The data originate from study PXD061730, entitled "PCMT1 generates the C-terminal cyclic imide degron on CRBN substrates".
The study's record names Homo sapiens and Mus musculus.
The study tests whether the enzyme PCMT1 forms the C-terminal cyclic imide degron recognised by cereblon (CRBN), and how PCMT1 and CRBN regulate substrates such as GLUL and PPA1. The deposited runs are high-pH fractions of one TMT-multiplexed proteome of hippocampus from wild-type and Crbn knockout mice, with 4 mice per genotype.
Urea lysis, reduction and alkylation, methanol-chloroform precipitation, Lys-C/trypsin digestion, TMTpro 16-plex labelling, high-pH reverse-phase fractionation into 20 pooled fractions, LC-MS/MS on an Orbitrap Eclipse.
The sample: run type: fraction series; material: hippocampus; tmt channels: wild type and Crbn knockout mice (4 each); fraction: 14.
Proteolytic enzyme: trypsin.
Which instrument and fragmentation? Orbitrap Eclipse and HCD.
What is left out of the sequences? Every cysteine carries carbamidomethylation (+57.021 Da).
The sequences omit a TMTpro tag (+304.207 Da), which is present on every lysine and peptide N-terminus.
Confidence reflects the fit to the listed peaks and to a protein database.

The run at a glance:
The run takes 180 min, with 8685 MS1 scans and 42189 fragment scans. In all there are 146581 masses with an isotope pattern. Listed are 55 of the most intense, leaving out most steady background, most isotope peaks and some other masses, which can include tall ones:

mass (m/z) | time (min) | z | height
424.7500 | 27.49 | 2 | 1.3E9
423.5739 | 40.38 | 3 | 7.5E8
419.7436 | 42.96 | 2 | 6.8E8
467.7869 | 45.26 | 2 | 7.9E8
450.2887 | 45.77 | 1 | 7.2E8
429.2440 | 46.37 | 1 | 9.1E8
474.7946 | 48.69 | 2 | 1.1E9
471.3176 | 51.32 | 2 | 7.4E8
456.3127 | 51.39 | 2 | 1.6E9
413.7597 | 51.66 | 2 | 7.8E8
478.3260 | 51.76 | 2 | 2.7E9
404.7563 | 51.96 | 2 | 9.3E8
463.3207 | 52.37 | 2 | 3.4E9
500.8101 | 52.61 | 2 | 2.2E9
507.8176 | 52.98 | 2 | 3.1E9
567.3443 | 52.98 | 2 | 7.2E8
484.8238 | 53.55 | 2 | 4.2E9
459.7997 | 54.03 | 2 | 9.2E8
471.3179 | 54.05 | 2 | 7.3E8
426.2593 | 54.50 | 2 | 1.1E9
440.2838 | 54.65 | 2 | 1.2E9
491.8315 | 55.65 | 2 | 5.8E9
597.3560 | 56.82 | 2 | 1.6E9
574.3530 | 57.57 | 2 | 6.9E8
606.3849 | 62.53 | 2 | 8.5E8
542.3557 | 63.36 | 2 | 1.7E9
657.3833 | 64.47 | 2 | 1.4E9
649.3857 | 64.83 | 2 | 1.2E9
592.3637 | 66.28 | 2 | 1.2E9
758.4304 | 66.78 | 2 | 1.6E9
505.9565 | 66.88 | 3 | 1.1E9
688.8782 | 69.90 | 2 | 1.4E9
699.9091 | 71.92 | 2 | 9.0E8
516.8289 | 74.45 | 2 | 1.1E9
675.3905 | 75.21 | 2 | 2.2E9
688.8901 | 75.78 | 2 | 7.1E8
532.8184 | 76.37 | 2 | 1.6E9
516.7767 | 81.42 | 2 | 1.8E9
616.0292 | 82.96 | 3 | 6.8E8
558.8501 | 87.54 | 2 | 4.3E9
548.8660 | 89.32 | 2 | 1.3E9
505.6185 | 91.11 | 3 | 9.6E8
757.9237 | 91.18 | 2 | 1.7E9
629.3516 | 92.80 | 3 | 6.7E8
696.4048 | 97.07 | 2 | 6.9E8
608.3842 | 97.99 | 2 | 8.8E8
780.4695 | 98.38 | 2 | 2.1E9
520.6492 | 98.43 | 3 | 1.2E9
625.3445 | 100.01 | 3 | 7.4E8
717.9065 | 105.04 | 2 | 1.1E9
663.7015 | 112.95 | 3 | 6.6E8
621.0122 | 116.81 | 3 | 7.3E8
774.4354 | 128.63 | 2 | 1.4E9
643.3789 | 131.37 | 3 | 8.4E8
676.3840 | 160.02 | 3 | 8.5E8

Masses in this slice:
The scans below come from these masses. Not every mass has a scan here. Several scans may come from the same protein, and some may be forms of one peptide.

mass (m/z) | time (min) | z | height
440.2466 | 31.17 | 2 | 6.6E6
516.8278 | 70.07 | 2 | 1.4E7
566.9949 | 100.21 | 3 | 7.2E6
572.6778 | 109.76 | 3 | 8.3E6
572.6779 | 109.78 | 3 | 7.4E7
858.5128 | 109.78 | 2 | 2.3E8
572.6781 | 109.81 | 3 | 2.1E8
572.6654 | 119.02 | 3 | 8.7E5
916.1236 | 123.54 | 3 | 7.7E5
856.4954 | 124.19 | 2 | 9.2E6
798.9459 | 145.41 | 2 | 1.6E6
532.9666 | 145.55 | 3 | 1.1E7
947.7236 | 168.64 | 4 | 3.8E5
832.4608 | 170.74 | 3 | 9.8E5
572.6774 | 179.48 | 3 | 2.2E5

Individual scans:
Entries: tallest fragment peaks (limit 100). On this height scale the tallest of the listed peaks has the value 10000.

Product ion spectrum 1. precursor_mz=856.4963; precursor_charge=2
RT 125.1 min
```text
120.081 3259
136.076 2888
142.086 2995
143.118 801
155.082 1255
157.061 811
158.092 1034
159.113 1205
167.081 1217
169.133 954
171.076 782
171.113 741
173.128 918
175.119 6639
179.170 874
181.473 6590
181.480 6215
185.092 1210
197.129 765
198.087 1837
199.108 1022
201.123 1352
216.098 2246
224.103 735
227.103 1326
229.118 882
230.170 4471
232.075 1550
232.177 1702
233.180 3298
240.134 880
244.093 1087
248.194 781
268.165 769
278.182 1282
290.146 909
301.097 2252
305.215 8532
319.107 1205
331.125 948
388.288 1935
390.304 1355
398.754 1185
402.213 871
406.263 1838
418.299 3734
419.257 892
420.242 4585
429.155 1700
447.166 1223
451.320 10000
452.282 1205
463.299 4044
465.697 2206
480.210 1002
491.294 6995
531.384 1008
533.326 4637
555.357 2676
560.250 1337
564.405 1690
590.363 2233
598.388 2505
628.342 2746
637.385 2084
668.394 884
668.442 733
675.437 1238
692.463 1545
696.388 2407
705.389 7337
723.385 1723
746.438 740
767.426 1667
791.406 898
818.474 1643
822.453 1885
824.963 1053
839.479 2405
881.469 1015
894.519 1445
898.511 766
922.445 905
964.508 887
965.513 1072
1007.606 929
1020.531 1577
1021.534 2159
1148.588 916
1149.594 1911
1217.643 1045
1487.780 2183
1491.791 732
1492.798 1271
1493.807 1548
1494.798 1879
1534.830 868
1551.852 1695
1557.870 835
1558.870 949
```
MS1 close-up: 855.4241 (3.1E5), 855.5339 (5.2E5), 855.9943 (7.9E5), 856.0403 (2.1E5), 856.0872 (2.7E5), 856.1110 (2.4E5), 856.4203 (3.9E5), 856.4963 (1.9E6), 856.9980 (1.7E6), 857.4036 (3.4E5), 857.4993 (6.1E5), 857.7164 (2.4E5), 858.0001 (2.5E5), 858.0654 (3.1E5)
Interpretation: WVDISDQLK [very strong]
Fragment assignments:
* 305.215 = intact tag
* 331.125 = SDQ internal
* 451.320 = y1
* 463.299 = a1
* 491.294 = b1
* 564.405 = y2
* 590.363 = b2
* 675.437 = y3-NH3
* 692.463 = y3
* 705.389 = b3
* 818.474 = b4
* 894.519 = y5
* 1007.606 = y6
* 1020.531 = b6
* 1148.588 = b7

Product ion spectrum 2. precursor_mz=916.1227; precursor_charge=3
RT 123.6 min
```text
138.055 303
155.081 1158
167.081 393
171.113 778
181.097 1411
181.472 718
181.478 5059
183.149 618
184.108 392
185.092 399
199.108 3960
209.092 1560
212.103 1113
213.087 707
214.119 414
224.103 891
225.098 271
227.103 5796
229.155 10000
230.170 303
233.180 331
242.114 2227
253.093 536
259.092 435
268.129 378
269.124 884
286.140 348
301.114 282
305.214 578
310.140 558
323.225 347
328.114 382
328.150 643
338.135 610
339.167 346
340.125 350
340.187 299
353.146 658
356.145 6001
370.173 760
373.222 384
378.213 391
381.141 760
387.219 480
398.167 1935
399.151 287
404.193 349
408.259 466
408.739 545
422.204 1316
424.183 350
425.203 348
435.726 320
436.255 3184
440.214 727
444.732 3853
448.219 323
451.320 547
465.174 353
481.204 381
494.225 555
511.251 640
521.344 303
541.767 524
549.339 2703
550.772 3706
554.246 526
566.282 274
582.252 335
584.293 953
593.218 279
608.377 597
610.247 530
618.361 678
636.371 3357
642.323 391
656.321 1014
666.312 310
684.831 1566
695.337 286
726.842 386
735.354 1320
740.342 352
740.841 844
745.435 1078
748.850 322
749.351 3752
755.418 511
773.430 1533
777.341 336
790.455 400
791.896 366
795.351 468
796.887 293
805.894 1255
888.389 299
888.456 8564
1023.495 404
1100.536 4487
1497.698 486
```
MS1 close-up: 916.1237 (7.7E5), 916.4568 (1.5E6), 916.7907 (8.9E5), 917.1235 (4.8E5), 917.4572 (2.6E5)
Interpretation: MLSHDPDPNGELLPGSPTPEEPI [very strong]
Fragment assignments:
* 155.081 = PG internal
* 167.081 = SP-H2O internal
* 171.113 = PT-CO internal
* 181.097 = PT-H2O internal
* 184.108 = PN-CO internal
* 185.092 = SP internal
* 199.108 = PT internal
* 209.092 = PE-H2O internal
* 212.103 = PN internal
* 213.087 = DP internal
* 224.103 = PGS-H2O internal
* 225.098 = SH internal
* 227.103 = PE internal
* 229.155 = y2
* 242.114 = PGS internal
* 253.093 = HD internal
* 259.092 = EE internal
* 268.129 = SPT-H2O internal
* 269.124 = PNG internal
* 286.140 = SPT internal
* 301.114 = NGE internal
* 305.214 = intact tag
* 310.140 = PDP internal
* 328.114 = DPD internal
* 328.150 = TPE internal
* 338.135 = PEE-H2O internal
* 339.167 = PGSP internal
* 340.125 = SHD internal
* 340.187 = y3-H2O
* 356.145 = PEE internal
* 378.213 = b4-H2O++
* 387.219 = b4++
* 398.167 = PNGE internal
* 408.259 = a1
* 424.183 = PDPN internal
* 425.203 = PTPE internal
* 435.726 = b5-H2O++
* 436.255 = b1
* 440.214 = PGSPT internal
* 444.732 = b5++
* 465.174 = HDPD internal
* 481.204 = PDPNG internal
* 511.251 = PNGEL internal
* 521.344 = a2
* 541.767 = b7-H2O++
* 549.339 = b2
* 550.772 = b7++
* 554.246 = PTPEE internal
* 566.282 = y5-H2O
* 584.293 = y5
* 608.377 = a3
* 610.247 = PDPNGE internal
* 618.361 = b3-H2O
* 636.371 = b3
* 656.321 = b9++
* 684.831 = b10++
* 740.342 = b11-H2O++
* 740.841 = b11-NH3++
* 745.435 = a4
* 749.351 = b11++
* 755.418 = b4-H2O
* 773.430 = b4
* 796.887 = b12-H2O++
* 805.894 = b12++
* 888.456 = b5
* 1023.495 = y10
* 1100.536 = b7
* 1497.698 = b11

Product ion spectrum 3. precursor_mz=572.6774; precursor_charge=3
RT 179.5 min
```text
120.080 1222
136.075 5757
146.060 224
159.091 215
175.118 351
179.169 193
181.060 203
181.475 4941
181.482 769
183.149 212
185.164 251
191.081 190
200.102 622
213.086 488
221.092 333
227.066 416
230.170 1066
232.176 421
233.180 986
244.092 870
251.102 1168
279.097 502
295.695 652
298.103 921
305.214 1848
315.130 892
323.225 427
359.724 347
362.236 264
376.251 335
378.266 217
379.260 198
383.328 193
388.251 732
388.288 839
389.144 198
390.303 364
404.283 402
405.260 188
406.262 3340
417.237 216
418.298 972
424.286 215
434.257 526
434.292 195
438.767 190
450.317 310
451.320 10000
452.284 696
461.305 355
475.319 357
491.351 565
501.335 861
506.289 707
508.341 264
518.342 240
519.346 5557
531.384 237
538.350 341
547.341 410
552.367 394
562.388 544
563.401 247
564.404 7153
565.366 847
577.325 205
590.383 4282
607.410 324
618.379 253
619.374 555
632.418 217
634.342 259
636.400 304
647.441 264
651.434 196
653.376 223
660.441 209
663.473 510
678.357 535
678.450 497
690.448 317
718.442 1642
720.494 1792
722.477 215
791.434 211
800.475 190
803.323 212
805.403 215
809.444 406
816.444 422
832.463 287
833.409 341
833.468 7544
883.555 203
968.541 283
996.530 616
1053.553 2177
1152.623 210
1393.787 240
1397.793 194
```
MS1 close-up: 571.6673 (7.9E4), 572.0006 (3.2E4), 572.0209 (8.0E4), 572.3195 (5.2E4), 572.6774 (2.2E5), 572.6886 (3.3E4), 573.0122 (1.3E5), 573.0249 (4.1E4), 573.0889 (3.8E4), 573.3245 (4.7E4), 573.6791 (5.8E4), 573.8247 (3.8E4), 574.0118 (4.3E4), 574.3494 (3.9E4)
Interpretation: TIAQDYGVLK [very strong]
Fragment assignments:
* 136.075 = Y immonium
* 200.102 = AQ internal
* 221.092 = YG internal
* 244.092 = QD internal
* 251.102 = DY-CO internal
* 279.097 = DY internal
* 305.214 = intact tag
* 315.130 = AQD internal
* 378.266 = a1
* 406.262 = b1
* 434.292 = y1-NH3
* 451.320 = y1
* 491.351 = a2
* 501.335 = b2-H2O
* 519.346 = b2
* 562.388 = a3
* 564.404 = y2
* 590.383 = b3
* 663.473 = y3
* 690.448 = a4
* 718.442 = b4
* 720.494 = y4
* 816.444 = b5-NH3
* 833.468 = b5
* 883.555 = y5
* 968.541 = a6
* 996.530 = b6
* 1053.553 = b7
* 1152.623 = b8

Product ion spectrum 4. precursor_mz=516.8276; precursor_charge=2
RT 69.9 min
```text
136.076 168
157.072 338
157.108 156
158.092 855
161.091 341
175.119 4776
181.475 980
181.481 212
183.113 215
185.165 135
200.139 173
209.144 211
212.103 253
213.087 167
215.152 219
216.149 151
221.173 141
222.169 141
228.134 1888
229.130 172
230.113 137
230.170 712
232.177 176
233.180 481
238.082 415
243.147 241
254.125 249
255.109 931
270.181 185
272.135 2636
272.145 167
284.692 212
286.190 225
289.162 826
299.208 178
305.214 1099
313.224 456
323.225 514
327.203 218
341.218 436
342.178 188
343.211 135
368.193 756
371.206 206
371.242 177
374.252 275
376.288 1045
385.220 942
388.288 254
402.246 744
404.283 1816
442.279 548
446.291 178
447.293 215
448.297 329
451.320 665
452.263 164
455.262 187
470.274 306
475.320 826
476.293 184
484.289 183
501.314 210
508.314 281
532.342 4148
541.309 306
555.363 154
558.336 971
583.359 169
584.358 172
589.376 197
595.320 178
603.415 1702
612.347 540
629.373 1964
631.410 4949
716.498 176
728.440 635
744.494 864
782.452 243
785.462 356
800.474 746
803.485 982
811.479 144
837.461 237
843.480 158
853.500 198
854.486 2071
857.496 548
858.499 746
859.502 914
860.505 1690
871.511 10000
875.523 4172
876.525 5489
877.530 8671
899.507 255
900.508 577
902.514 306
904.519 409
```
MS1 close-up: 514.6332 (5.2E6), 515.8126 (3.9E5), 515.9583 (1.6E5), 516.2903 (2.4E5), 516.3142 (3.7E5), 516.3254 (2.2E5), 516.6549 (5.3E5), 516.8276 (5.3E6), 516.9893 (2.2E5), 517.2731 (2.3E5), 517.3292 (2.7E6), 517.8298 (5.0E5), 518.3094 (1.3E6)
Interpretation: VAGVINR [very strong]
Fragment assignments:
* 157.108 = y1-H2O
* 158.092 = y1-NH3
* 175.119 = y1
* 228.134 = AGV internal
* 270.181 = GVI internal
* 272.135 = y2-NH3
* 289.162 = y2
* 305.214 = intact tag
* 327.203 = VIN internal
* 341.218 = AGVI internal
* 376.288 = a1
* 385.220 = y3-NH3
* 402.246 = y3
* 404.283 = b1
* 475.320 = b2
* 484.289 = y4-NH3
* 501.314 = y4
* 508.314 = prec-NH3++
* 532.342 = b3
* 541.309 = y5-NH3
* 558.336 = y5
* 603.415 = a4
* 612.347 = y6-NH3
* 629.373 = y6
* 631.410 = b4
* 716.498 = a5
* 744.494 = b5

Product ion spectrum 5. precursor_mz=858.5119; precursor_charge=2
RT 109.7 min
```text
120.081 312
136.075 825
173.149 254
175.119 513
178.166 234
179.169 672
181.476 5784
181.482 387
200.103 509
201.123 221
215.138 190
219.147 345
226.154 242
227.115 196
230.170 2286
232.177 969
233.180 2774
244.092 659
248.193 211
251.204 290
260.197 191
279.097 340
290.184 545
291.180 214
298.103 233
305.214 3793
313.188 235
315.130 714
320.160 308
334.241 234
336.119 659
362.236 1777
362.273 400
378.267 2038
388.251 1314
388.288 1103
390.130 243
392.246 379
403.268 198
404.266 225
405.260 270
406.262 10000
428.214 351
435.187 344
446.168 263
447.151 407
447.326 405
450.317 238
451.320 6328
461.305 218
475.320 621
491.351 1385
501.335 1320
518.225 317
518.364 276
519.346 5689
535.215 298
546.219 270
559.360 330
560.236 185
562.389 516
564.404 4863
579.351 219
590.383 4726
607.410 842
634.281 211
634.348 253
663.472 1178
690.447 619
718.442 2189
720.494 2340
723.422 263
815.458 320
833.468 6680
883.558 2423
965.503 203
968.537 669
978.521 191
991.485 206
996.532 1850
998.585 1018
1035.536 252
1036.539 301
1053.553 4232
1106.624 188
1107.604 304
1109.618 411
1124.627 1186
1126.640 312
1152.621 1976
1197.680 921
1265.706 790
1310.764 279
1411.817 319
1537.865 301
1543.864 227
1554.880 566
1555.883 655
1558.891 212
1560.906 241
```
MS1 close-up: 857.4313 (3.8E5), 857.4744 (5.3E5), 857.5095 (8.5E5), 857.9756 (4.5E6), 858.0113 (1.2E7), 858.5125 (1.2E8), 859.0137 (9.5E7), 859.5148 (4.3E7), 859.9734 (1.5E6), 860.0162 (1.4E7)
The same neutral mass as scan 3, at another charge, but 70 min earlier. Shared peaks include scan 3's b6, b7, b8, y1, y2, y3, y4 and y5.
Interpretation: TIAQDYGVLK [very strong]
Fragment assignments:
* 136.075 = Y immonium
* 200.103 = AQ internal
* 244.092 = QD internal
* 279.097 = DY internal
* 305.214 = intact tag
* 313.188 = IAQ internal
* 315.130 = AQD internal
* 320.160 = YGV internal
* 336.119 = DYG internal
* 378.267 = a1
* 406.262 = b1
* 428.214 = IAQD internal
* 435.187 = DYGV internal
* 451.320 = y1
* 491.351 = a2
* 501.335 = b2-H2O
* 519.346 = b2
* 562.389 = a3
* 564.404 = y2
* 590.383 = b3
* 663.472 = y3
* 690.447 = a4
* 718.442 = b4
* 720.494 = y4
* 815.458 = b5-H2O
* 833.468 = b5
* 883.558 = y5
* 968.537 = a6
* 978.521 = b6-H2O
* 996.532 = b6
* 998.585 = y6
* 1035.536 = b7-H2O
* 1036.539 = b7-H2O M+1
* 1053.553 = b7
* 1109.618 = y7-NH3
* 1124.627 = a8
* 1126.640 = y7
* 1152.621 = b8
* 1197.680 = y8
* 1265.706 = b9
* 1310.764 = y9

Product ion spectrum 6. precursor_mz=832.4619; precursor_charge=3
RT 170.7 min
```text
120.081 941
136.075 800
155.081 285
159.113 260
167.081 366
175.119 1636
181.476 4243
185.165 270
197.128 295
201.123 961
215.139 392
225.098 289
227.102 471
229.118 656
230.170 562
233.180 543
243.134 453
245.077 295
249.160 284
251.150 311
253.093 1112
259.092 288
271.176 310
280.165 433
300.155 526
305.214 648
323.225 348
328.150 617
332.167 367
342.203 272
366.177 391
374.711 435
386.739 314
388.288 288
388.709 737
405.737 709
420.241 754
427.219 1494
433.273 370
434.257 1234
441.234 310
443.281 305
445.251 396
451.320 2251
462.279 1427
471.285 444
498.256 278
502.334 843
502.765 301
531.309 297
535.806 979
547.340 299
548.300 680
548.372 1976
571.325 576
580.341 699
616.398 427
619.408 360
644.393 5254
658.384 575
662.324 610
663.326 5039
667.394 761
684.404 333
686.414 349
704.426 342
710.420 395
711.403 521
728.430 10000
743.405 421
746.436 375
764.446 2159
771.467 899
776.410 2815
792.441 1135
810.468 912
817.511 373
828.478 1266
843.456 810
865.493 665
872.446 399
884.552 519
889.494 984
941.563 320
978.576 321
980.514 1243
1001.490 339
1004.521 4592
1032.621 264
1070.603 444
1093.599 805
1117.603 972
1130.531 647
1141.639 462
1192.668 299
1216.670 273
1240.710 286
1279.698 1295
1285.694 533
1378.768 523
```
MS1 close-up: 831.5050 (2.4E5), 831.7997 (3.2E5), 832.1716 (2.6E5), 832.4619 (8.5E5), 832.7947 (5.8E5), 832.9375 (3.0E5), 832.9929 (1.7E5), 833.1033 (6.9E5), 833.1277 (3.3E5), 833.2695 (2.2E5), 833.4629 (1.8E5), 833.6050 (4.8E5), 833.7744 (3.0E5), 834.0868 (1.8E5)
Interpretation: DQDILDLVSVLHDPETLLR [very strong]
Fragment assignments:
* 175.119 = y1
* 271.176 = y2-NH3
* 305.214 = intact tag
* 328.150 = PET internal
* 342.203 = DIL internal
* 366.177 = LHD internal
* 420.241 = b1
* 441.234 = PETL internal
* 502.334 = y4
* 548.300 = b2
* 663.326 = b3
* 710.420 = y6-H2O
* 711.403 = y6-NH3
* 728.430 = y6
* 746.436 = y13++
* 776.410 = b4
* 843.456 = y7
* 889.494 = b5
* 980.514 = y8
* 1004.521 = b6
* 1093.599 = y9
* 1117.603 = b7
* 1192.668 = y10
* 1216.670 = b8
* 1279.698 = y11
* 1285.694 = b9-H2O
* 1378.768 = y12

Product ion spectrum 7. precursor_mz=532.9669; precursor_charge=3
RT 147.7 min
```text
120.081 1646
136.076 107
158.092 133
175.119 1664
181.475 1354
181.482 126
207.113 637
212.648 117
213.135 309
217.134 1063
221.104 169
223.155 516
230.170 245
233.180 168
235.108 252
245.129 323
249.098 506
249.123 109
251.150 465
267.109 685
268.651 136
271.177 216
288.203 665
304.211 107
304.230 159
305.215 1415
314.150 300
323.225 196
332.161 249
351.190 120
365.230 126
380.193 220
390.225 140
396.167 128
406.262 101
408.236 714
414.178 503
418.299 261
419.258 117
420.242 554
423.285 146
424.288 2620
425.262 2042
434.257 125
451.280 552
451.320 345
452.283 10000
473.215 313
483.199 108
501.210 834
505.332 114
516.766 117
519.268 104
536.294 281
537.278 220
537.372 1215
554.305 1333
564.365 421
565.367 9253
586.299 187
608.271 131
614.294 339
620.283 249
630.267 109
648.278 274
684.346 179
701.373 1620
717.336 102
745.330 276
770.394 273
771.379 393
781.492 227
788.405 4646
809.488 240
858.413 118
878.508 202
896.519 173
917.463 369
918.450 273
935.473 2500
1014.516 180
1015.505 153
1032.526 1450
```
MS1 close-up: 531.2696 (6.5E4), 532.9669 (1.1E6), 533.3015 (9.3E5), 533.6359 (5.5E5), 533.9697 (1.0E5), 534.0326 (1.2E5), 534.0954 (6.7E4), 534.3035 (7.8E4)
Interpretation: FLPFSFEHIR [very strong]
Fragment assignments:
* 120.081 = F immonium
* 158.092 = y1-NH3
* 175.119 = y1
* 207.113 = FS-CO internal
* 213.135 = y3++
* 217.134 = PF-CO internal
* 223.155 = HI-CO internal
* 235.108 = FS internal
* 245.129 = PF internal
* 249.098 = EH-H2O internal
* 251.150 = HI internal
* 267.109 = EH internal
* 268.651 = y4-H2O++
* 271.177 = y2-NH3
* 288.203 = y2
* 305.215 = intact tag
* 314.150 = PFS-H2O internal
* 332.161 = PFS internal
* 351.190 = y5++
* 380.193 = EHI internal
* 396.167 = FEH-H2O internal
* 408.236 = y3-NH3
* 414.178 = FEH internal
* 424.288 = a1
* 425.262 = y3
* 452.283 = b1
* 501.210 = SFEH internal
* 516.766 = y8++
* 536.294 = y4-H2O
* 537.278 = y4-NH3
* 537.372 = a2
* 554.305 = y4
* 565.367 = b2
* 608.271 = PFSFE internal
* 684.346 = y5-NH3
* 701.373 = y5
* 745.330 = PFSFEH internal
* 770.394 = y6-H2O
* 771.379 = y6-NH3
* 781.492 = a4
* 788.405 = y6
* 809.488 = b4
* 878.508 = b5-H2O
* 896.519 = b5
* 917.463 = y7-H2O
* 918.450 = y7-NH3
* 935.473 = y7
* 1014.516 = y8-H2O
* 1015.505 = y8-NH3
* 1032.526 = y8

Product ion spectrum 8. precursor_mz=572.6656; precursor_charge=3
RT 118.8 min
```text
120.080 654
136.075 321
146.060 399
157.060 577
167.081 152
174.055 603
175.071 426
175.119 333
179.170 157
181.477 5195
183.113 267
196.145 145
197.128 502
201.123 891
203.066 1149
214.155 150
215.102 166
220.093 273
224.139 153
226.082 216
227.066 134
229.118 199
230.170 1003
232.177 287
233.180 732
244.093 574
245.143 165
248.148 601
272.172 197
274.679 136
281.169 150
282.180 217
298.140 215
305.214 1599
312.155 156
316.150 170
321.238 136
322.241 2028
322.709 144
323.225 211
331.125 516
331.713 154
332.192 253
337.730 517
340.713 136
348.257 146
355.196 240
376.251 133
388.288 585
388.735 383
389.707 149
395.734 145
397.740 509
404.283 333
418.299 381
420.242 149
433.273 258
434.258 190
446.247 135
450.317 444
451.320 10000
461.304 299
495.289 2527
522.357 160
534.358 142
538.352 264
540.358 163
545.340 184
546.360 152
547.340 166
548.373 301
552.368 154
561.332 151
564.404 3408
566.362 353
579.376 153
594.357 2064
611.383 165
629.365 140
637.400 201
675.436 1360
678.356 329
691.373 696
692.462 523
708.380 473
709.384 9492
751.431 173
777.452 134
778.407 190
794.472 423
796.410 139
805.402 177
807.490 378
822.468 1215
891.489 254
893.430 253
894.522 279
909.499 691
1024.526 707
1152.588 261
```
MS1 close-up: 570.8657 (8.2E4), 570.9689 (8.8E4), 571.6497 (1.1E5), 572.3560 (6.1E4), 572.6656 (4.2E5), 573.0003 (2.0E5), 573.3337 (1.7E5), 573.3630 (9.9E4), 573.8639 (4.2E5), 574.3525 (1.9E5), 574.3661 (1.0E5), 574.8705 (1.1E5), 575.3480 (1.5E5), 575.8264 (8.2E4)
Compared with scan 1, this peptide measures about 4.00 Da heavier. Recurring here: scan 1's y1, y2, y3 and y5. Shifted by that mass: scan 1's b1 to 495.289, b2 to 594.357, b3 to 709.384, b4 to 822.468, b6 to 1024.526.
Interpretation: W(+3.99)VDISDQLK [strong]
Fragment assignments:
* 175.071 = SD-CO internal
* 183.113 = IS-H2O internal
* 201.123 = IS internal
* 203.066 = SD internal
* 215.102 = VD internal
* 229.118 = DI internal
* 244.093 = DQ internal
* 298.140 = DIS-H2O internal
* 305.214 = intact tag
* 316.150 = DIS internal
* 331.125 = SDQ internal
* 395.734 = y4-NH3++
* 451.320 = y1
* 495.289 = b1
* 564.404 = y2
* 566.362 = a2
* 594.357 = b2
* 675.436 = y3-NH3
* 691.373 = b3-H2O
* 692.462 = y3
* 709.384 = b3
* 794.472 = a4
* 807.490 = y4
* 822.468 = b4
* 891.489 = b5-H2O
* 894.522 = y5
* 909.499 = b5
* 1024.526 = b6
* 1152.588 = b7

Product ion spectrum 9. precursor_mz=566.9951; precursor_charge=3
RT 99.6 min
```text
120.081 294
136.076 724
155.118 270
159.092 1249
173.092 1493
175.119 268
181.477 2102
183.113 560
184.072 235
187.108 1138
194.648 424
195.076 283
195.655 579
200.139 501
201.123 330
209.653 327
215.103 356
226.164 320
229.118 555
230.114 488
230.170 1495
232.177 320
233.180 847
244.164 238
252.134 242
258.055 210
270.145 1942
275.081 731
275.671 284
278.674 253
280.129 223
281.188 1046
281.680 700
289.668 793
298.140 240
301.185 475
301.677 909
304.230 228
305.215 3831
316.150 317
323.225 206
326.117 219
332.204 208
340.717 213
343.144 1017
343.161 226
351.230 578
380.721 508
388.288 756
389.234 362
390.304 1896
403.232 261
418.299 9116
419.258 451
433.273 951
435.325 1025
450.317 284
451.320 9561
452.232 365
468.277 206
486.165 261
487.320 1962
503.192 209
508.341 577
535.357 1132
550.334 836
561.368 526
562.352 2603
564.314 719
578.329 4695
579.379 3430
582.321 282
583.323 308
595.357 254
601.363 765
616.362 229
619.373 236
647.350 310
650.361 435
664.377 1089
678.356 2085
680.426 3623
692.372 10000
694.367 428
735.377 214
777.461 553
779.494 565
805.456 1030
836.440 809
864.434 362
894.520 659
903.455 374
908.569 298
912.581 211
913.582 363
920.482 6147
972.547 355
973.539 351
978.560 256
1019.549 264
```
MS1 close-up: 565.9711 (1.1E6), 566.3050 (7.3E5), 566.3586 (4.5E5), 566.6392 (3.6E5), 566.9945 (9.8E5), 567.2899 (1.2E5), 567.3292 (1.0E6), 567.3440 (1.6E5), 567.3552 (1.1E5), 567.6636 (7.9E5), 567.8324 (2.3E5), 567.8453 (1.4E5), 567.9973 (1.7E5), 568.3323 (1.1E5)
Interpretation: LCNIDVTQK [very strong]
Fragment assignments:
* 183.113 = VT-H2O internal
* 187.108 = DV-CO internal
* 201.123 = VT internal
* 215.103 = DV internal
* 226.164 = y1++
* 229.118 = ID internal
* 230.114 = TQ internal
* 275.081 = CN internal
* 281.680 = y2-NH3++
* 298.140 = DVT-H2O internal
* 305.215 = intact tag
* 316.150 = DVT internal
* 332.204 = y3-NH3++
* 340.717 = y3++
* 343.161 = NID internal
* 390.304 = a1
* 418.299 = b1
* 451.320 = y1
* 503.192 = CNID internal
* 550.334 = a2
* 561.368 = y2-H2O
* 562.352 = y2-NH3
* 578.329 = b2
* 579.379 = y2
* 664.377 = a3
* 680.426 = y3
* 692.372 = b3
* 777.461 = a4
* 779.494 = y4
* 805.456 = b4
* 894.520 = y5
* 903.455 = b5-NH3
* 920.482 = b5
* 1019.549 = b6

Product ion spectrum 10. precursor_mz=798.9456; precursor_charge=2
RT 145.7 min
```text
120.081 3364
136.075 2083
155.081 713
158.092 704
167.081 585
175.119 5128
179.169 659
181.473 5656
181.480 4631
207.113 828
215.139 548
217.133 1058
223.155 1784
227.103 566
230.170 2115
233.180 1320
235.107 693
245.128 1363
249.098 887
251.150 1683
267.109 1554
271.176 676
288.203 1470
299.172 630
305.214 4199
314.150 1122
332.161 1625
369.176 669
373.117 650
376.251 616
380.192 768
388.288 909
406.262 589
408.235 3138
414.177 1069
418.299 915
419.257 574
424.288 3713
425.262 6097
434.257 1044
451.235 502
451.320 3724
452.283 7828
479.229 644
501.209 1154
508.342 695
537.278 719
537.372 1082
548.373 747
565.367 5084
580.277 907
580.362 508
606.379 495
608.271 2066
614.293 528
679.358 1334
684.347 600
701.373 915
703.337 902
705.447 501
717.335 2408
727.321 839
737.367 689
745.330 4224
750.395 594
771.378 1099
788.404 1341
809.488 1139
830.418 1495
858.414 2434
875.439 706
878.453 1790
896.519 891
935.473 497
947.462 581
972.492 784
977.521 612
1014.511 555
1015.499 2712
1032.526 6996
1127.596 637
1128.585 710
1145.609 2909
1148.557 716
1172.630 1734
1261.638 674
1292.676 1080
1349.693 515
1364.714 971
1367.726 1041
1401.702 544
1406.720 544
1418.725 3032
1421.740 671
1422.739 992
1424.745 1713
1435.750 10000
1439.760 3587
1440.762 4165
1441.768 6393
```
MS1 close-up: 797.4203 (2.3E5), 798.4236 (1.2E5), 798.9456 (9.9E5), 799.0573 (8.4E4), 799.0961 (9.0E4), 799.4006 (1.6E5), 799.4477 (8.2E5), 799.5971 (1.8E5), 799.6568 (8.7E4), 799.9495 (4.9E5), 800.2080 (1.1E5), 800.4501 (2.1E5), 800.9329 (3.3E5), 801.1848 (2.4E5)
Same neutral mass as scan 7, at another charge, but 2 min earlier. The peaks in common include that scan's b5, y1, y2, y3, y5, y6, y7 and y8.
Interpretation: FLPFSFEHIR [very strong]
Fragment assignments:
* 120.081 = F immonium
* 158.092 = y1-NH3
* 175.119 = y1
* 271.176 = y2-NH3
* 288.203 = y2
* 305.214 = intact tag
* 314.150 = PFS-H2O internal
* 332.161 = PFS internal
* 380.192 = EHI internal
* 408.235 = y3-NH3
* 414.177 = FEH internal
* 424.288 = a1
* 425.262 = y3
* 452.283 = b1
* 479.229 = PFSF internal
* 501.209 = SFEH internal
* 537.278 = y4-NH3
* 537.372 = a2
* 565.367 = b2
* 608.271 = PFSFE internal
* 684.347 = y5-NH3
* 701.373 = y5
* 745.330 = PFSFEH internal
* 771.378 = y6-NH3
* 788.404 = y6
* 809.488 = b4
* 896.519 = b5
* 935.473 = y7
* 1014.511 = y8-H2O
* 1015.499 = y8-NH3
* 1032.526 = y8
* 1127.596 = y9-H2O
* 1128.585 = y9-NH3
* 1145.609 = y9
* 1172.630 = b7

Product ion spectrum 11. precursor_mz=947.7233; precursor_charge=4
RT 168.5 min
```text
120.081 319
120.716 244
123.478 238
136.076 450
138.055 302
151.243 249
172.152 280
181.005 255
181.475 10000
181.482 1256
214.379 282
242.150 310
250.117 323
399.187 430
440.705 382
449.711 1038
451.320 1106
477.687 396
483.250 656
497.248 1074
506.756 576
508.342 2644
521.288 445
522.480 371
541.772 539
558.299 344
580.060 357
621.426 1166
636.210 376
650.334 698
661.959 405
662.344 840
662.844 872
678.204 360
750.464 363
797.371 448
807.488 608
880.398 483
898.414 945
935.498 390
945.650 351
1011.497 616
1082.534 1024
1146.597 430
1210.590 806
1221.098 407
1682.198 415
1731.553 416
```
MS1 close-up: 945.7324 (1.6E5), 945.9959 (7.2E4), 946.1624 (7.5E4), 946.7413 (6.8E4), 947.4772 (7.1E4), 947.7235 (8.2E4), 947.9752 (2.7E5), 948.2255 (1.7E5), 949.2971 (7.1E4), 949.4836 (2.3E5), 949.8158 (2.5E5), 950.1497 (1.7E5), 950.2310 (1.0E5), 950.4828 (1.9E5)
Interpretation: SEEM(+15.99)TLAQLFLQSEAAYCCVSELGELGK [strong]
Fragment assignments:
* 120.081 = F immonium
* 136.076 = Y immonium
* 451.320 = y1
* 508.342 = y2
* 521.288 = b2
* 621.426 = y3
* 650.334 = b3
* 750.464 = y4
* 797.371 = b4
* 807.488 = y5
* 880.398 = b5-H2O
* 898.414 = b5
* 1011.497 = b6
* 1082.534 = b7
* 1146.597 = b8-CH4SO
* 1210.590 = b8

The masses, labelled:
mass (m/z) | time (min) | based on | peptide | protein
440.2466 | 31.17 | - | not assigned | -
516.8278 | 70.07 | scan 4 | VAGVINR | Atp6v0a1
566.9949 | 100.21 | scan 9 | LCNIDVTQK | Atp6v0a1
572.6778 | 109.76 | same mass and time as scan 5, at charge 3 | TIAQDYGVLK | Prdx1
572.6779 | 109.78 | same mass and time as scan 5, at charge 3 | TIAQDYGVLK | Prdx1
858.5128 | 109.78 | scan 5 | TIAQDYGVLK | Prdx1
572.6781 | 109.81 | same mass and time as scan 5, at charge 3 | TIAQDYGVLK | Prdx1
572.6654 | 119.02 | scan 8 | W(+3.99)VDISDQLK | Nudt9
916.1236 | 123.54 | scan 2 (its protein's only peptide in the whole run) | MLSHDPDPNGELLPGSPTPEEPI | Slc16a2 (rests on one peptide)
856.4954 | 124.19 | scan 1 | WVDISDQLK | Nudt9
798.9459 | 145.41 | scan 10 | FLPFSFEHIR | Atp6v0a1
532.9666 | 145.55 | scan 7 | FLPFSFEHIR | Atp6v0a1
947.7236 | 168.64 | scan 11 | SEEM(+15.99)TLAQLFLQSEAAYCCVSELGELGK | Atp6v0a1
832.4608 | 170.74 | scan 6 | DQDILDLVSVLHDPETLLR | Hmbs
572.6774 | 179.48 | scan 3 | TIAQDYGVLK | Prdx1

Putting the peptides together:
- Scans 4, 7, 9, 10 and 11: 4 peptides of V-type proton ATPase 116 kDa subunit a 1 (Atp6v0a1, Q9Z1G4). These scans cover residues 7-34, 178-184, 316-324 and 824-833 of its 839 residues.